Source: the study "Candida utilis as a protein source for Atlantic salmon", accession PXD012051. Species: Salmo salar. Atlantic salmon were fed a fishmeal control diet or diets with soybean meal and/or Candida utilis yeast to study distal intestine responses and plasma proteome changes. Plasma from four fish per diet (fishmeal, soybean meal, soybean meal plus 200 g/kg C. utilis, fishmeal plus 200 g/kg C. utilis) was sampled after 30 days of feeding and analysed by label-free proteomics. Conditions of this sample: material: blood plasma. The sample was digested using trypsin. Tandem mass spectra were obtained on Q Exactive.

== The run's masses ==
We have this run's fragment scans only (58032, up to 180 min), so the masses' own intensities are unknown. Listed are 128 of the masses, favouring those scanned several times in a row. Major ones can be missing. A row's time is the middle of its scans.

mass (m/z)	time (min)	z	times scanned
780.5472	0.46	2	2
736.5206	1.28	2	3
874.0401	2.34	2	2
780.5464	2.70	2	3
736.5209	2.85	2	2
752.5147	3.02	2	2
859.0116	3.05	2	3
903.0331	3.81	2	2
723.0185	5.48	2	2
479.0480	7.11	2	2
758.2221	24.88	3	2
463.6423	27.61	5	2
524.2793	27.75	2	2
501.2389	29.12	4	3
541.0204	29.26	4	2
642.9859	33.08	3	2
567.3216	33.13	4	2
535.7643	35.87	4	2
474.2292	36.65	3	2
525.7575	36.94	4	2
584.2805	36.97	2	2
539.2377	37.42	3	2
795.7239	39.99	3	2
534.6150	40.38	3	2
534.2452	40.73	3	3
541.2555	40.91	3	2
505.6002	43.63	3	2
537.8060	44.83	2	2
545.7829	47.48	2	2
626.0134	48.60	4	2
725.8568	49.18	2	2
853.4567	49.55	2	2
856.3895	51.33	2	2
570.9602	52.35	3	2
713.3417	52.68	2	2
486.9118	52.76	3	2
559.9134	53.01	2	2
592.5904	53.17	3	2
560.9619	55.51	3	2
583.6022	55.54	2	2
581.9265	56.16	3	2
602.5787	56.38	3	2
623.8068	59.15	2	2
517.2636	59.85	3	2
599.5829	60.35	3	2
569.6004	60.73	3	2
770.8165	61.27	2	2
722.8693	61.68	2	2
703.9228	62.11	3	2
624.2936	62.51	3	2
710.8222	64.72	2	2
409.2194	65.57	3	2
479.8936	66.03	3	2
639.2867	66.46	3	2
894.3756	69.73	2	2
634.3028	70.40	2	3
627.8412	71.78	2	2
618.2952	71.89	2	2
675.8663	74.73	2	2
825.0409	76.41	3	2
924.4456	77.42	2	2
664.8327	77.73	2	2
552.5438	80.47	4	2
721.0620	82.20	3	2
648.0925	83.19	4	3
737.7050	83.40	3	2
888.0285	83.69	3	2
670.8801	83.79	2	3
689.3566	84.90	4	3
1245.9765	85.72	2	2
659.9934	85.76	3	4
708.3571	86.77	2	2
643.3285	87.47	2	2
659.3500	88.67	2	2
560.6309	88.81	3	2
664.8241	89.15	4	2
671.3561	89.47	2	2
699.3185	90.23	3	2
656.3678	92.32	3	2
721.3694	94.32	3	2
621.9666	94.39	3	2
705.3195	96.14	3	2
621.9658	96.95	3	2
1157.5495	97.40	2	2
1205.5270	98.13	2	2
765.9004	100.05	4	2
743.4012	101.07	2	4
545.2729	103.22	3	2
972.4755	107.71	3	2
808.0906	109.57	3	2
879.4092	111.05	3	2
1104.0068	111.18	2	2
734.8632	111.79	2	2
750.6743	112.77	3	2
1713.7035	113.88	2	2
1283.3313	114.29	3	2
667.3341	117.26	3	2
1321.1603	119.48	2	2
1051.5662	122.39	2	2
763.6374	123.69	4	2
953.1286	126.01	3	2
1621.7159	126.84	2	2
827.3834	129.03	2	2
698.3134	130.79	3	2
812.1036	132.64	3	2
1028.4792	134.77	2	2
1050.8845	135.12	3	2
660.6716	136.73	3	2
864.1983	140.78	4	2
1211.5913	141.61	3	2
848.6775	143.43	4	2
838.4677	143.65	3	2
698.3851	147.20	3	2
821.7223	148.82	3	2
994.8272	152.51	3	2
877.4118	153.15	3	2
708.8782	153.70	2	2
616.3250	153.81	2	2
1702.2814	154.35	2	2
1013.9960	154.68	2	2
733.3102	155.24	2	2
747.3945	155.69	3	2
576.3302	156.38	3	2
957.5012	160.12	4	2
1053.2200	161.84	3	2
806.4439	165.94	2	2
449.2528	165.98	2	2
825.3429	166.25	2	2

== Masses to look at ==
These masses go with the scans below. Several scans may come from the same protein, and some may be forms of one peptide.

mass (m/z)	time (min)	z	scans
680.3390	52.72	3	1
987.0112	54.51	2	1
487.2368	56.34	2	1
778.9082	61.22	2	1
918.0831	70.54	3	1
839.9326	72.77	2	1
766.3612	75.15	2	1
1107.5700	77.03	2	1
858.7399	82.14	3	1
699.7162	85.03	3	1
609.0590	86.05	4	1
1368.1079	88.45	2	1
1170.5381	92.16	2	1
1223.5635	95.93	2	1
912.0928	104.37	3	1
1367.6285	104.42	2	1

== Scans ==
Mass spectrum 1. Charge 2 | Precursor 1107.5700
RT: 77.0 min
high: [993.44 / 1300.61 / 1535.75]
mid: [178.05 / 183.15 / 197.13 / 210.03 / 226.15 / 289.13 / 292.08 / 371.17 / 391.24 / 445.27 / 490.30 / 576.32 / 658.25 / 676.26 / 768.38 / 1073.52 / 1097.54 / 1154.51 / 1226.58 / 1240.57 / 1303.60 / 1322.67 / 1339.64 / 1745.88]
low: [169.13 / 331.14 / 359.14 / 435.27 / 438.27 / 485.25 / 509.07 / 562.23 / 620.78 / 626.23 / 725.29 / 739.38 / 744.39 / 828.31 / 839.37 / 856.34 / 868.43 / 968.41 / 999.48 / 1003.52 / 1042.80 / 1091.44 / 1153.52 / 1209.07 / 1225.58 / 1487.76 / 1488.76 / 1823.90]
Peak identities: b2 at 292.08; y3 at 391.24; y4 at 490.30; y13^2 at 744.39; y9 at 1003.52; y13 at 1487.76; y13+i at 1488.76; b16 at 1823.90
Suggested sequence: MC(+57.02)PLPKPMQKPGMIDVPFK, probability 90%
Source protein: Beta-2-glycoprotein 1 (LOC106585643, A0A1S3PIP9)

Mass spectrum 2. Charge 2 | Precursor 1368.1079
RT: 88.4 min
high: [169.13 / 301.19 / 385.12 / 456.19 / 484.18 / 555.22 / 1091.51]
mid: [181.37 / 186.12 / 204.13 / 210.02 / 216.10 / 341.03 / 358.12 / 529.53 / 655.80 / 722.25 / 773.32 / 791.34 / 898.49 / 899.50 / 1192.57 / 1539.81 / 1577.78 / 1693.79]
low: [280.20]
Peak identities: y2-H2O at 186.12; y2 at 204.13; int SQ at 216.10; y3 at 301.19; b4 at 385.12; a5 at 456.19; b5 at 484.18; b6 at 555.22; int PEC(+57.02)FKE at 791.34; y9 at 1091.51; y10 at 1192.57; y14 at 1577.78
Suggested sequence: C(+39.99)GSPVASQC(+57.02)IDGTLNTPEC(+57.02)FKEPGK, probability 35%
Source protein: a variant or close relative of Beta-2-glycoprotein 1 (LOC106585643, A0A1S3PIP9), if the peptide is right

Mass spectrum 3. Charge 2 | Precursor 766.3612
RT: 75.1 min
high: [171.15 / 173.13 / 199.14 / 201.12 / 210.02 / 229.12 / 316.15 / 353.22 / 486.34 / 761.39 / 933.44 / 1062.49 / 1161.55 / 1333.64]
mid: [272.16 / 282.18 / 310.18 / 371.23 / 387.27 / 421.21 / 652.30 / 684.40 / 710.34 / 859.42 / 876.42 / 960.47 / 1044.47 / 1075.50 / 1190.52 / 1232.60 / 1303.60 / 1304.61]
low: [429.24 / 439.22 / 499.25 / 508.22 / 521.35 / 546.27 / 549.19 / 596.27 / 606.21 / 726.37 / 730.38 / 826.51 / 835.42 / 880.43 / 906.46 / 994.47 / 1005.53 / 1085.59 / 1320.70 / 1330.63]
Peak identities: -
Suggested sequence: unknown

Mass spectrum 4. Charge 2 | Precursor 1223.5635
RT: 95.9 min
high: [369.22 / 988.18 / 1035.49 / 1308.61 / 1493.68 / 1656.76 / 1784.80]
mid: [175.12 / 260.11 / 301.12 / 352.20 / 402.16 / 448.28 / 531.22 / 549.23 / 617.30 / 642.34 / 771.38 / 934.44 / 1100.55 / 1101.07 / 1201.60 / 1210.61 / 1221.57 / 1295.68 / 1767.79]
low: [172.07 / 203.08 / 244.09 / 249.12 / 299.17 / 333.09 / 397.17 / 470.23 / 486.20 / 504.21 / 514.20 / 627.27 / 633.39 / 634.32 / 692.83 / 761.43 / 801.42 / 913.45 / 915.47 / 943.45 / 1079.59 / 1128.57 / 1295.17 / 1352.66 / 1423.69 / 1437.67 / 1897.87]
Peak identities: int GN at 172.07; y1 at 175.12; int NE at 244.09; b2 at 249.12; int GNE at 301.12; y3-NH3 at 352.20; y3 at 369.22; int TGNE at 402.16; b5-H2O at 531.22; b5 at 549.23; y5 at 642.34; y6 at 771.38; y7 at 934.44; y8 at 1035.49; y9 at 1221.57; y10 at 1308.61; y12 at 1493.68; y13 at 1656.76; y14-NH3 at 1767.79; y14 at 1784.80; y15 at 1897.87
Suggested sequence: FTGNEIQYGQSWTYEC(+57.02)LPPR, probability 99%
Source protein: Beta-2-glycoprotein 1 (LOC106585643, A0A1S3PIP9)

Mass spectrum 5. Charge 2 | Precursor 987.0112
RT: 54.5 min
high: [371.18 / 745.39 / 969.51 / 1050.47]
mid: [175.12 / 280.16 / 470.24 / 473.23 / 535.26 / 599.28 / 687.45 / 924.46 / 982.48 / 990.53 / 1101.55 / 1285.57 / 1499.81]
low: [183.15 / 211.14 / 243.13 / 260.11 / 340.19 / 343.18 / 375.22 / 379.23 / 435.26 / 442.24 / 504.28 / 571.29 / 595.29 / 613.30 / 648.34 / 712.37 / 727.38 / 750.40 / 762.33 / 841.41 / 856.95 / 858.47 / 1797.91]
Peak identities: y1 at 175.12; b2 at 260.11; b4 at 473.23; y11-NH3^2 at 595.29; y6 at 687.45; y14^2 at 750.40; y16^2 at 856.95; b9 at 982.48; y9 at 990.53; b12 at 1285.57; y14 at 1499.81; b17 at 1797.91
Suggested sequence: VC(+57.02)GRPPVTDGMDTLGLKR isolated at M+1, probability 85%
Source protein: Beta-2-glycoprotein 1 (LOC106585643, A0A1S3PIP9)

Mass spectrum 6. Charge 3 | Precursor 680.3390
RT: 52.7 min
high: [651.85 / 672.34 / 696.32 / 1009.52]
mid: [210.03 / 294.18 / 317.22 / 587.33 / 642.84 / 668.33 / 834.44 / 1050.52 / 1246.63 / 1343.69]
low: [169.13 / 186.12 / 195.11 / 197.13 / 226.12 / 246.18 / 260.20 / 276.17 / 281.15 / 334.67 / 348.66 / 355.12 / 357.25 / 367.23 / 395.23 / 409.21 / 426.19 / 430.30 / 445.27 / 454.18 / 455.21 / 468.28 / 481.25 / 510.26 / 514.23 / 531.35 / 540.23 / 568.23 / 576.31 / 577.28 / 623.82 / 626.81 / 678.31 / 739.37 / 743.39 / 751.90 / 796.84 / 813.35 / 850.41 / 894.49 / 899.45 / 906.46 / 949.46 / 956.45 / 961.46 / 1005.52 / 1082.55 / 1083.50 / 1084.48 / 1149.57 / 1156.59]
Peak identities: b2-NH3 at 226.12; y2 at 260.20; int PPV at 294.18; y3 at 317.22; b6^2 at 348.66; int C(+57.02)GH at 355.12; int PPVT at 395.23; y8-NH3^2 at 409.21; y4 at 430.30; int VC(+57.02)GH at 454.18; int PPVTD at 510.26; y5 at 531.35; y12^2 at 623.82; a6 at 668.33; y13^2 at 672.34; b6-H2O at 678.31; b6 at 696.32; b15-NH3^2 at 796.84; y8 at 834.44; y9 at 949.46; y10 at 1050.52; y11 at 1149.57; y12 at 1246.63; y13 at 1343.69
Suggested sequence: KNVC(+57.02)GHPPVTDGMDTLGLK, probability 99%
Source protein: a variant or close relative of Beta-2-glycoprotein 1 (LOC106585643, A0A1S3PIP9)

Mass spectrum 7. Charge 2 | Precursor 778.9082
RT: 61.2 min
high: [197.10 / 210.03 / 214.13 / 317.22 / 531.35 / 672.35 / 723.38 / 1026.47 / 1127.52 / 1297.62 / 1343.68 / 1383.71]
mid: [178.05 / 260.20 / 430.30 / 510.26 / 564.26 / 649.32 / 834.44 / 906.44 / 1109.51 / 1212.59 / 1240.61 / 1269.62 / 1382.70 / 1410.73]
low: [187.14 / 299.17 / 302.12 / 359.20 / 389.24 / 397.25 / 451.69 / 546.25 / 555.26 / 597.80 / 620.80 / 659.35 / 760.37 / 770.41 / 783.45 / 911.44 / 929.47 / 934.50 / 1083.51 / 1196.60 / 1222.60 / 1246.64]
Peak identities: b2-NH3 at 197.10; b2 at 214.13; y2 at 260.20; y3 at 317.22; y4 at 430.30; int PPVTD at 510.26; y5 at 531.35; b11-H2O^2 at 555.26; b11^2 at 564.26; b12^2 at 620.80; b13^2 at 649.32; y13^2 at 672.35; b7 at 723.38; parent-NH3^2 at 770.41; y8 at 834.44; b9 at 911.44; b10 at 1026.47; b11-H2O at 1109.51; b11 at 1127.52; b12-H2O at 1222.60; b12 at 1240.61; y12 at 1246.64; b13 at 1297.62; y13 at 1343.68; b14 at 1410.73
Suggested sequence: GRPPVTDGMDTLGLK, probability 99%
Source protein: Beta-2-glycoprotein 1 (LOC106585643, A0A1S3PIP9)

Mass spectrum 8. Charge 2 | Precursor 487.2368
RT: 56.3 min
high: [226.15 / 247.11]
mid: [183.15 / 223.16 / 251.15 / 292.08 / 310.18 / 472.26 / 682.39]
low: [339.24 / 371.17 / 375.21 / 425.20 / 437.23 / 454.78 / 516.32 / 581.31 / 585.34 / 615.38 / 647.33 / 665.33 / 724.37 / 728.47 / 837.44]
Peak identities: int PK at 226.15; y2 at 247.11; b2 at 292.08; int LPK at 339.24; int C(+57.02)PL at 371.17; y3 at 375.21; y4 at 472.26; y5 at 585.34; y6 at 682.39
Suggested sequence: MC(+57.02)PLPKPM, probability 99%
Source protein: Beta-2-glycoprotein 1 (LOC106585643, A0A1S3PIP9)

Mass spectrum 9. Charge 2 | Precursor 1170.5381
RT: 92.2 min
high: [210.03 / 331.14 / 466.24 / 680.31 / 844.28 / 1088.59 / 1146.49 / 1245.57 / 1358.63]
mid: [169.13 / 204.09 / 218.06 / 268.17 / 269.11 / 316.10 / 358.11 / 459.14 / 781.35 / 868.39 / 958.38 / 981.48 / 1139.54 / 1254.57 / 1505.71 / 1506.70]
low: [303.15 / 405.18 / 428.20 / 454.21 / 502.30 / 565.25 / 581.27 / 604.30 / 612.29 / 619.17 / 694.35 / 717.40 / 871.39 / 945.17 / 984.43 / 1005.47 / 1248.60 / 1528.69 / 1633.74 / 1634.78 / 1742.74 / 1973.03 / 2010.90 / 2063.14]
Peak identities: b2 at 218.06; int GIP at 268.17; a3 at 303.15; b3 at 331.14; b4 at 428.20; y3 at 454.21; y4-H2O at 565.25; y5 at 680.31; y6 at 781.35; y7 at 868.39; y8 at 981.48; y18^2 at 1005.47; y10 at 1139.54; y11 at 1254.57; y15 at 1742.74
Suggested sequence: C(+57.02)GIPVASQC(+57.02)IDGTLSTPEC(+57.02)FK, probability 99%
Source protein: Beta-2-glycoprotein 1 (LOC106585643, A0A1S3PIP9)

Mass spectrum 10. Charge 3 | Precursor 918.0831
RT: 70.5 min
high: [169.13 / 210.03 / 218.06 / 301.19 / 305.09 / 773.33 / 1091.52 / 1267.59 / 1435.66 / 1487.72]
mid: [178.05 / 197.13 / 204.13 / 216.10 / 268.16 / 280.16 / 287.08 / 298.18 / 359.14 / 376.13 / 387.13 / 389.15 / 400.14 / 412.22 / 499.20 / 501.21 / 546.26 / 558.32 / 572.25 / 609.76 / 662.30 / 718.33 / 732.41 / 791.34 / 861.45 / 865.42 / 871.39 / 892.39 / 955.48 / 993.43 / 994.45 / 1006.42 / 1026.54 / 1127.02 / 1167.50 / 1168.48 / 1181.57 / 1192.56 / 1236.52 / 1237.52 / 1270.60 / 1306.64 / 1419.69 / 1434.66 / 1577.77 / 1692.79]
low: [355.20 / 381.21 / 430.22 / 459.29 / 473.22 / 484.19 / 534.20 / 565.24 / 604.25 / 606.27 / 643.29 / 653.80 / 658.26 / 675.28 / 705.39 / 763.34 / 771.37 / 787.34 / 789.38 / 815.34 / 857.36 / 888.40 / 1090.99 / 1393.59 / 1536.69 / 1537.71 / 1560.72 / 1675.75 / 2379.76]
Peak identities: int PV-CO at 169.13; int PV at 197.13; y2 at 204.13; int SQ at 216.10; b2 at 218.06; int PVA at 268.16; b3-H2O at 287.08; y3 at 301.19; b3 at 305.09; int KEP at 355.20; int SQC(+57.02) at 376.13; int PEC(+57.02) at 387.13; int C(+57.02)ID at 389.15; y4-H2O at 412.22; y4 at 430.22; a5 at 473.22; b5 at 501.21; int PEC(+57.02)F at 534.20; y9^2 at 546.26; y5 at 558.32; int EC(+57.02)FK at 565.24; b6 at 572.25; int PVASQC(+57.02) at 643.29; int PEC(+57.02)FK at 662.30; y6 at 705.39; b8 at 787.34; y14^2 at 789.38; int PEC(+57.02)FKE at 791.34; y7 at 865.42; y8 at 994.45; y19^2 at 1090.99; y9 at 1091.52; y10 at 1192.56; y12 at 1419.69; y14-NH3 at 1560.72; y14 at 1577.77; y15-NH3 at 1675.75; y15 at 1692.79
Suggested sequence: C(+57.02)GSPVASQC(+57.02)IDGTLNTPEC(+57.02)FKEPGK, probability 99%
Source protein: a variant or close relative of Beta-2-glycoprotein 1 (LOC106585643, A0A1S3PIP9)

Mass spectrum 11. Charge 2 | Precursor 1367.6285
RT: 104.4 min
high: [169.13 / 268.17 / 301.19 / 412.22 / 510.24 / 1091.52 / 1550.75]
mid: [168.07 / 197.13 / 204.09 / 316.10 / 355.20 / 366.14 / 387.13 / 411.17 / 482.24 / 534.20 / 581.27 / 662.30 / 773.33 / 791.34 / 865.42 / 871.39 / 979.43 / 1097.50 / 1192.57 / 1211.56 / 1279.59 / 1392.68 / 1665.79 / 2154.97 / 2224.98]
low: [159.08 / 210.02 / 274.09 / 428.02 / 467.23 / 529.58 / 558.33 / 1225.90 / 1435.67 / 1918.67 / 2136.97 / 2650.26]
Peak identities: int AS at 159.08; int PV-CO at 169.13; int PV at 197.13; int GIP at 268.17; y3 at 301.19; int KEP at 355.20; int PEC(+57.02) at 387.13; b4 at 411.17; y4-H2O at 412.22; a5 at 482.24; b5 at 510.24; int PEC(+57.02)F at 534.20; y5 at 558.33; b6 at 581.27; int PEC(+57.02)FK at 662.30; int PEC(+57.02)FKE at 791.34; y7 at 865.42; y9 at 1091.52; y10 at 1192.57; y11 at 1279.59; y12 at 1392.68; y14 at 1550.75; y15 at 1665.79; y19-NH3 at 2136.97
Suggested sequence: C(+39.99)GIPVASQC(+57.02)IDGTLSTPEC(+57.02)FKEPGK, probability 70%
Source protein: Beta-2-glycoprotein 1 (LOC106585643, A0A1S3PIP9), if the peptide is right

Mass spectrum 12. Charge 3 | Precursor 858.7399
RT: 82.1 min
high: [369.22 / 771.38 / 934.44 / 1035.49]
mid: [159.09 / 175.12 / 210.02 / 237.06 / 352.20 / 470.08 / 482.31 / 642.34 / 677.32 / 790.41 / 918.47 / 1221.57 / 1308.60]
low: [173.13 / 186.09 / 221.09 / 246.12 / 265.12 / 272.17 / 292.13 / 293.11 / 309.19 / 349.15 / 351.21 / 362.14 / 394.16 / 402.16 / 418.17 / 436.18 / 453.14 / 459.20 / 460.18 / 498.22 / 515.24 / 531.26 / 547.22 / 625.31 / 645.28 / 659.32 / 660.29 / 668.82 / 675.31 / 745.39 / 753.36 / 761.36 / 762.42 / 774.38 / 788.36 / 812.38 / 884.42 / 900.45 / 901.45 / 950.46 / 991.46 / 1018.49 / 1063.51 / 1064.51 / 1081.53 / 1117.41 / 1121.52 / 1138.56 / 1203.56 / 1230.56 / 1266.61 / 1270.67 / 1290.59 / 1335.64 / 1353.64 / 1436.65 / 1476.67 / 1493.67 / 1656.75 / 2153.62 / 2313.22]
Compared with scan 4, this peptide measures about 128.09 Da heavier. Shared peaks include that scan's y5, y6, y7, y8, y9, y10, y12 and y13. Shifted by that mass: that scan's b5 to 677.32 (b6 here).
Peak identities: imm W at 159.09; y1 at 175.12; int GQ at 186.09; int YG at 221.09; int TY at 265.12; y2 at 272.17; int QY at 292.13; int YE at 293.11; int QYG at 349.15; y3-H2O at 351.21; y3-NH3 at 352.20; y3 at 369.22; int TYE at 394.16; int TGNE at 402.16; int YGQS at 436.18; int YEC(+57.02) at 453.14; int GQSW at 459.20; y4 at 482.31; b5-NH3 at 531.26; y5-NH3 at 625.31; y5 at 642.34; b6-H2O at 659.32; b6-NH3 at 660.29; b6 at 677.32; y6-H2O at 753.36; b13-H2O^2 at 761.36; a7 at 762.42; y6 at 771.38; b7 at 790.41; b14-NH3^2 at 812.38; b8-NH3 at 901.45; b8 at 918.47; y7 at 934.44; y8 at 1035.49; b9-NH3 at 1064.51; b9 at 1081.53; b10-NH3 at 1121.52; b10 at 1138.56; y9-H2O at 1203.56; y9 at 1221.57; b11 at 1266.61; y10-H2O at 1290.59; y10 at 1308.60; b12-H2O at 1335.64; b12 at 1353.64; y11 at 1436.65; y12-NH3 at 1476.67; y12 at 1493.67; y13 at 1656.75
Suggested sequence: KFTGNEIQYGQSWTYEC(+57.02)LPPR, probability 99%
Source protein: Beta-2-glycoprotein 1 (LOC106585643, A0A1S3PIP9)

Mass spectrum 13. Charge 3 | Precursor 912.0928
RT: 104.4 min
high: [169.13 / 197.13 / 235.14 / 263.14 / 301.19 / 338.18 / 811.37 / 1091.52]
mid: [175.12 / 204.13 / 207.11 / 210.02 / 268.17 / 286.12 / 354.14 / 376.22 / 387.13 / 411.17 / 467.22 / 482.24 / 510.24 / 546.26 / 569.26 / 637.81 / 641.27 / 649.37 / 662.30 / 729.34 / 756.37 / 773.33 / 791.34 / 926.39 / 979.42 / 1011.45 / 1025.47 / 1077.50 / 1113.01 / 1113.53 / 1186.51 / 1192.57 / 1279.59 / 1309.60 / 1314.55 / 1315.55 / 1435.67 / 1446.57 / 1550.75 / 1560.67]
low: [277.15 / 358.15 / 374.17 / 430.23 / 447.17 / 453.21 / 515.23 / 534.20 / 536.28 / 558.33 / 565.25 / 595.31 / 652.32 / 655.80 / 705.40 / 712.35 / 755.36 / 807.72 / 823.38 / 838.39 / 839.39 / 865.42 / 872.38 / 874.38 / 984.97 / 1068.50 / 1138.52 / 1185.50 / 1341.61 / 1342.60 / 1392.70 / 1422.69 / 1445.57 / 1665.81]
Peak identities: y2 at 204.13; int GIP at 268.17; a3 at 286.12; y3 at 301.19; int PEC(+57.02) at 387.13; b4 at 411.17; y4 at 430.23; int ASQC(+57.02) at 447.17; a5 at 482.24; b5 at 510.24; int PEC(+57.02)F at 534.20; y9^2 at 546.26; y5 at 558.33; int EC(+57.02)FK at 565.25; int PEC(+57.02)FK at 662.30; y6 at 705.40; int PEC(+57.02)FKE at 791.34; y22^3 at 807.72; y7 at 865.42; y18-NH3^2 at 1025.47; y19-H2O^2 at 1068.50; y19^2 at 1077.50; y9 at 1091.52; y20^2 at 1113.01; y10 at 1192.57; y11 at 1279.59; b13 at 1342.60; y12 at 1392.70; y14 at 1550.75; y15 at 1665.81
Suggested sequence: C(+39.99)GIPVASQC(+57.02)IDGTLSTPEC(+57.02)FKEPGK, probability 70%
Source protein: Beta-2-glycoprotein 1 (LOC106585643, A0A1S3PIP9), if the peptide is right

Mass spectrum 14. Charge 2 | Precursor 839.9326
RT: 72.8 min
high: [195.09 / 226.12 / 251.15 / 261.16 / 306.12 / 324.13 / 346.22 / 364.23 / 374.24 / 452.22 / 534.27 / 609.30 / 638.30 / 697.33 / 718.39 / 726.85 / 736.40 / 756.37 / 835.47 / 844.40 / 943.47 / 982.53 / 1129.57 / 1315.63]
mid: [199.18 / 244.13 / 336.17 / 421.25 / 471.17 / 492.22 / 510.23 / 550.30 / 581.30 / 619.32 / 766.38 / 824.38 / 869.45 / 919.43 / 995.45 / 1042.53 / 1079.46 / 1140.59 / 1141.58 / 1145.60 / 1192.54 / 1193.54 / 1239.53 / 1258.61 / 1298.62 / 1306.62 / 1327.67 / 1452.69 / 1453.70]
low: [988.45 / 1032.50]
Peak identities: int HG at 195.09; a2 at 199.18; y2-NH3 at 244.13; int LH at 251.15; y2 at 261.16; int HGE-H2O at 306.12; int HGE at 324.13; b3-H2O at 346.22; b3 at 364.23; y3 at 374.24; b4 at 421.25; int FYC(+57.02) at 471.17; y4 at 534.27; b5 at 550.30; b6-H2O at 619.32; y5 at 697.33; b7-H2O at 718.39; y12^2 at 726.85; b7 at 736.40; b8 at 835.47; y6 at 844.40; y7 at 943.47; b9 at 982.53; y8 at 1042.53; y9 at 1129.57; b10 at 1145.60; y10 at 1258.61; y11 at 1315.63; y12 at 1452.69; y12+i at 1453.70
Suggested sequence: ILHGESVVFYC(+57.02)LNK, probability 99%
Source protein: a variant or close relative of Beta-2-glycoprotein 1 (LOC106585643, A0A1S3PIP9)

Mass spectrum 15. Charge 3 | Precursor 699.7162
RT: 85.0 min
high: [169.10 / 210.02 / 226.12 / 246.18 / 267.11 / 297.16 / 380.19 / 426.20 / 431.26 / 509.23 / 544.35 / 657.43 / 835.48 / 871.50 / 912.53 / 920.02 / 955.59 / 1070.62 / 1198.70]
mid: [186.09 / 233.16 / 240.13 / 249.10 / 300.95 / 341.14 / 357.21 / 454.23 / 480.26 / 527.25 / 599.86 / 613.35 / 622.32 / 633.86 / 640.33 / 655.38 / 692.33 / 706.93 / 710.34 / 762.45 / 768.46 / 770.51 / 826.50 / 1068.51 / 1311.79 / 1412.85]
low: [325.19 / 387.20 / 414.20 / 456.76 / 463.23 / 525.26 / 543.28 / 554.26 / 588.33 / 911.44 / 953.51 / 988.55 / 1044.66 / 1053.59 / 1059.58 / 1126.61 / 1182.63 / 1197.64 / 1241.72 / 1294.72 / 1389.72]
Peak identities: int PAG at 226.12; y2 at 246.18; int PAGA at 297.16; y3-NH3 at 357.21; int DGQL at 414.20; int PAGAE at 426.20; y4 at 431.26; int PAGAET at 527.25; y5 at 544.35; y11^2 at 599.86; y18^3 at 613.35; y6 at 657.43; y13^2 at 706.93; y14-H2O^2 at 762.45; y7 at 770.51; y16^2 at 835.48; y9 at 955.59; y10-NH3 at 1053.59; y10 at 1070.62; y11 at 1198.70; y12 at 1311.79; y13 at 1412.85
Suggested sequence: AGMPAGAETIKDGQLLIGQVK, probability 99%
Source protein: Basement membrane-specific heparan sulfate proteoglycan core protein (LOC106592278, A0ABM3CJF6)

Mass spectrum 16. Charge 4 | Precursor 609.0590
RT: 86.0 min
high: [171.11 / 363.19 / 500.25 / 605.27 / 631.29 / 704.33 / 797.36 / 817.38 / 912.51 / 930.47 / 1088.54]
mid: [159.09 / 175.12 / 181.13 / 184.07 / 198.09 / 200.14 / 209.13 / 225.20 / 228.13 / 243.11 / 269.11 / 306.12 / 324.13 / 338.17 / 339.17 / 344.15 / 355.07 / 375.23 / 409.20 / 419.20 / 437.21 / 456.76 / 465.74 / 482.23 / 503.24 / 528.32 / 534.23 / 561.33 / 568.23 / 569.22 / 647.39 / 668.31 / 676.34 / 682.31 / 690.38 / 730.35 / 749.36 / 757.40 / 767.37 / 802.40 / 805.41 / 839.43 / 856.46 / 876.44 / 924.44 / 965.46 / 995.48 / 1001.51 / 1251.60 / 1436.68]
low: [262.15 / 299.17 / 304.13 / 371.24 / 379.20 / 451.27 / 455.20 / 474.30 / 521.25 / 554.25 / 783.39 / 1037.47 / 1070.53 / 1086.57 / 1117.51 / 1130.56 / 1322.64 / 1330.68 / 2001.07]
Peak identities: b2 at 171.11; b3 at 299.17; int LDD at 344.15; y3 at 363.19; y7^2 at 409.20; int SVMH at 455.20; y8^2 at 465.74; y4-H2O at 482.23; y4 at 500.25; y5 at 631.29; y6 at 730.35; y7 at 817.38; y15^2 at 839.43; y8 at 930.47; y9 at 1001.51; y10-H2O at 1070.53; y10 at 1088.54; y11 at 1251.60; y12 at 1322.64; y13 at 1436.68
Suggested sequence: AVQNLDDIKNAYSALSVMHSEK, probability 75%

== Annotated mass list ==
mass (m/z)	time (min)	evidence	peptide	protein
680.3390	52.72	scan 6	KNVC(+57.02)GHPPVTDGMDTLGLK	a variant or close relative of Beta-2-glycoprotein 1 (A0A1S3PIP9)
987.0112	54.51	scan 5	VC(+57.02)GRPPVTDGMDTLGLKR isolated at M+1	Beta-2-glycoprotein 1 (A0A1S3PIP9)
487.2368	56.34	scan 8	MC(+57.02)PLPKPM	Beta-2-glycoprotein 1 (A0A1S3PIP9)
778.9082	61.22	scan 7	GRPPVTDGMDTLGLK	Beta-2-glycoprotein 1 (A0A1S3PIP9)
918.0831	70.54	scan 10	C(+57.02)GSPVASQC(+57.02)IDGTLNTPEC(+57.02)FKEPGK	a variant or close relative of Beta-2-glycoprotein 1 (A0A1S3PIP9)
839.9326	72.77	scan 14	ILHGESVVFYC(+57.02)LNK	a variant or close relative of Beta-2-glycoprotein 1 (A0A1S3PIP9)
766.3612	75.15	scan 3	not assigned	-
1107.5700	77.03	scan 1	MC(+57.02)PLPKPMQKPGMIDVPFK	Beta-2-glycoprotein 1 (A0A1S3PIP9)
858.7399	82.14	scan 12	KFTGNEIQYGQSWTYEC(+57.02)LPPR	Beta-2-glycoprotein 1 (A0A1S3PIP9)
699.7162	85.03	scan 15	AGMPAGAETIKDGQLLIGQVK	Basement membrane-specific heparan sulfate proteoglycan core protein (A0ABM3CJF6)
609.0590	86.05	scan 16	AVQNLDDIKNAYSALSVMHSEK (uncertain)	-
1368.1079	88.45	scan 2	C(+39.99)GSPVASQC(+57.02)IDGTLNTPEC(+57.02)FKEPGK (only a guess)	a variant or close relative of Beta-2-glycoprotein 1 (A0A1S3PIP9), if the peptide is right
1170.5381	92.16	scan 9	C(+57.02)GIPVASQC(+57.02)IDGTLSTPEC(+57.02)FK	Beta-2-glycoprotein 1 (A0A1S3PIP9)
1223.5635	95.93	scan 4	FTGNEIQYGQSWTYEC(+57.02)LPPR	Beta-2-glycoprotein 1 (A0A1S3PIP9)
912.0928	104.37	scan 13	C(+39.99)GIPVASQC(+57.02)IDGTLSTPEC(+57.02)FKEPGK (uncertain)	Beta-2-glycoprotein 1 (A0A1S3PIP9), if the peptide is right
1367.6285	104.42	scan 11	C(+39.99)GIPVASQC(+57.02)IDGTLSTPEC(+57.02)FKEPGK (uncertain)	Beta-2-glycoprotein 1 (A0A1S3PIP9), if the peptide is right

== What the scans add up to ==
- Scans 1, 4, 5, 6, 7, 8, 9, 10, 12 and 14: 10 peptides of Beta-2-glycoprotein 1 (LOC106585643, A0A1S3PIP9) or of its close relatives. Scans 2, 11 and 13 may belong here too.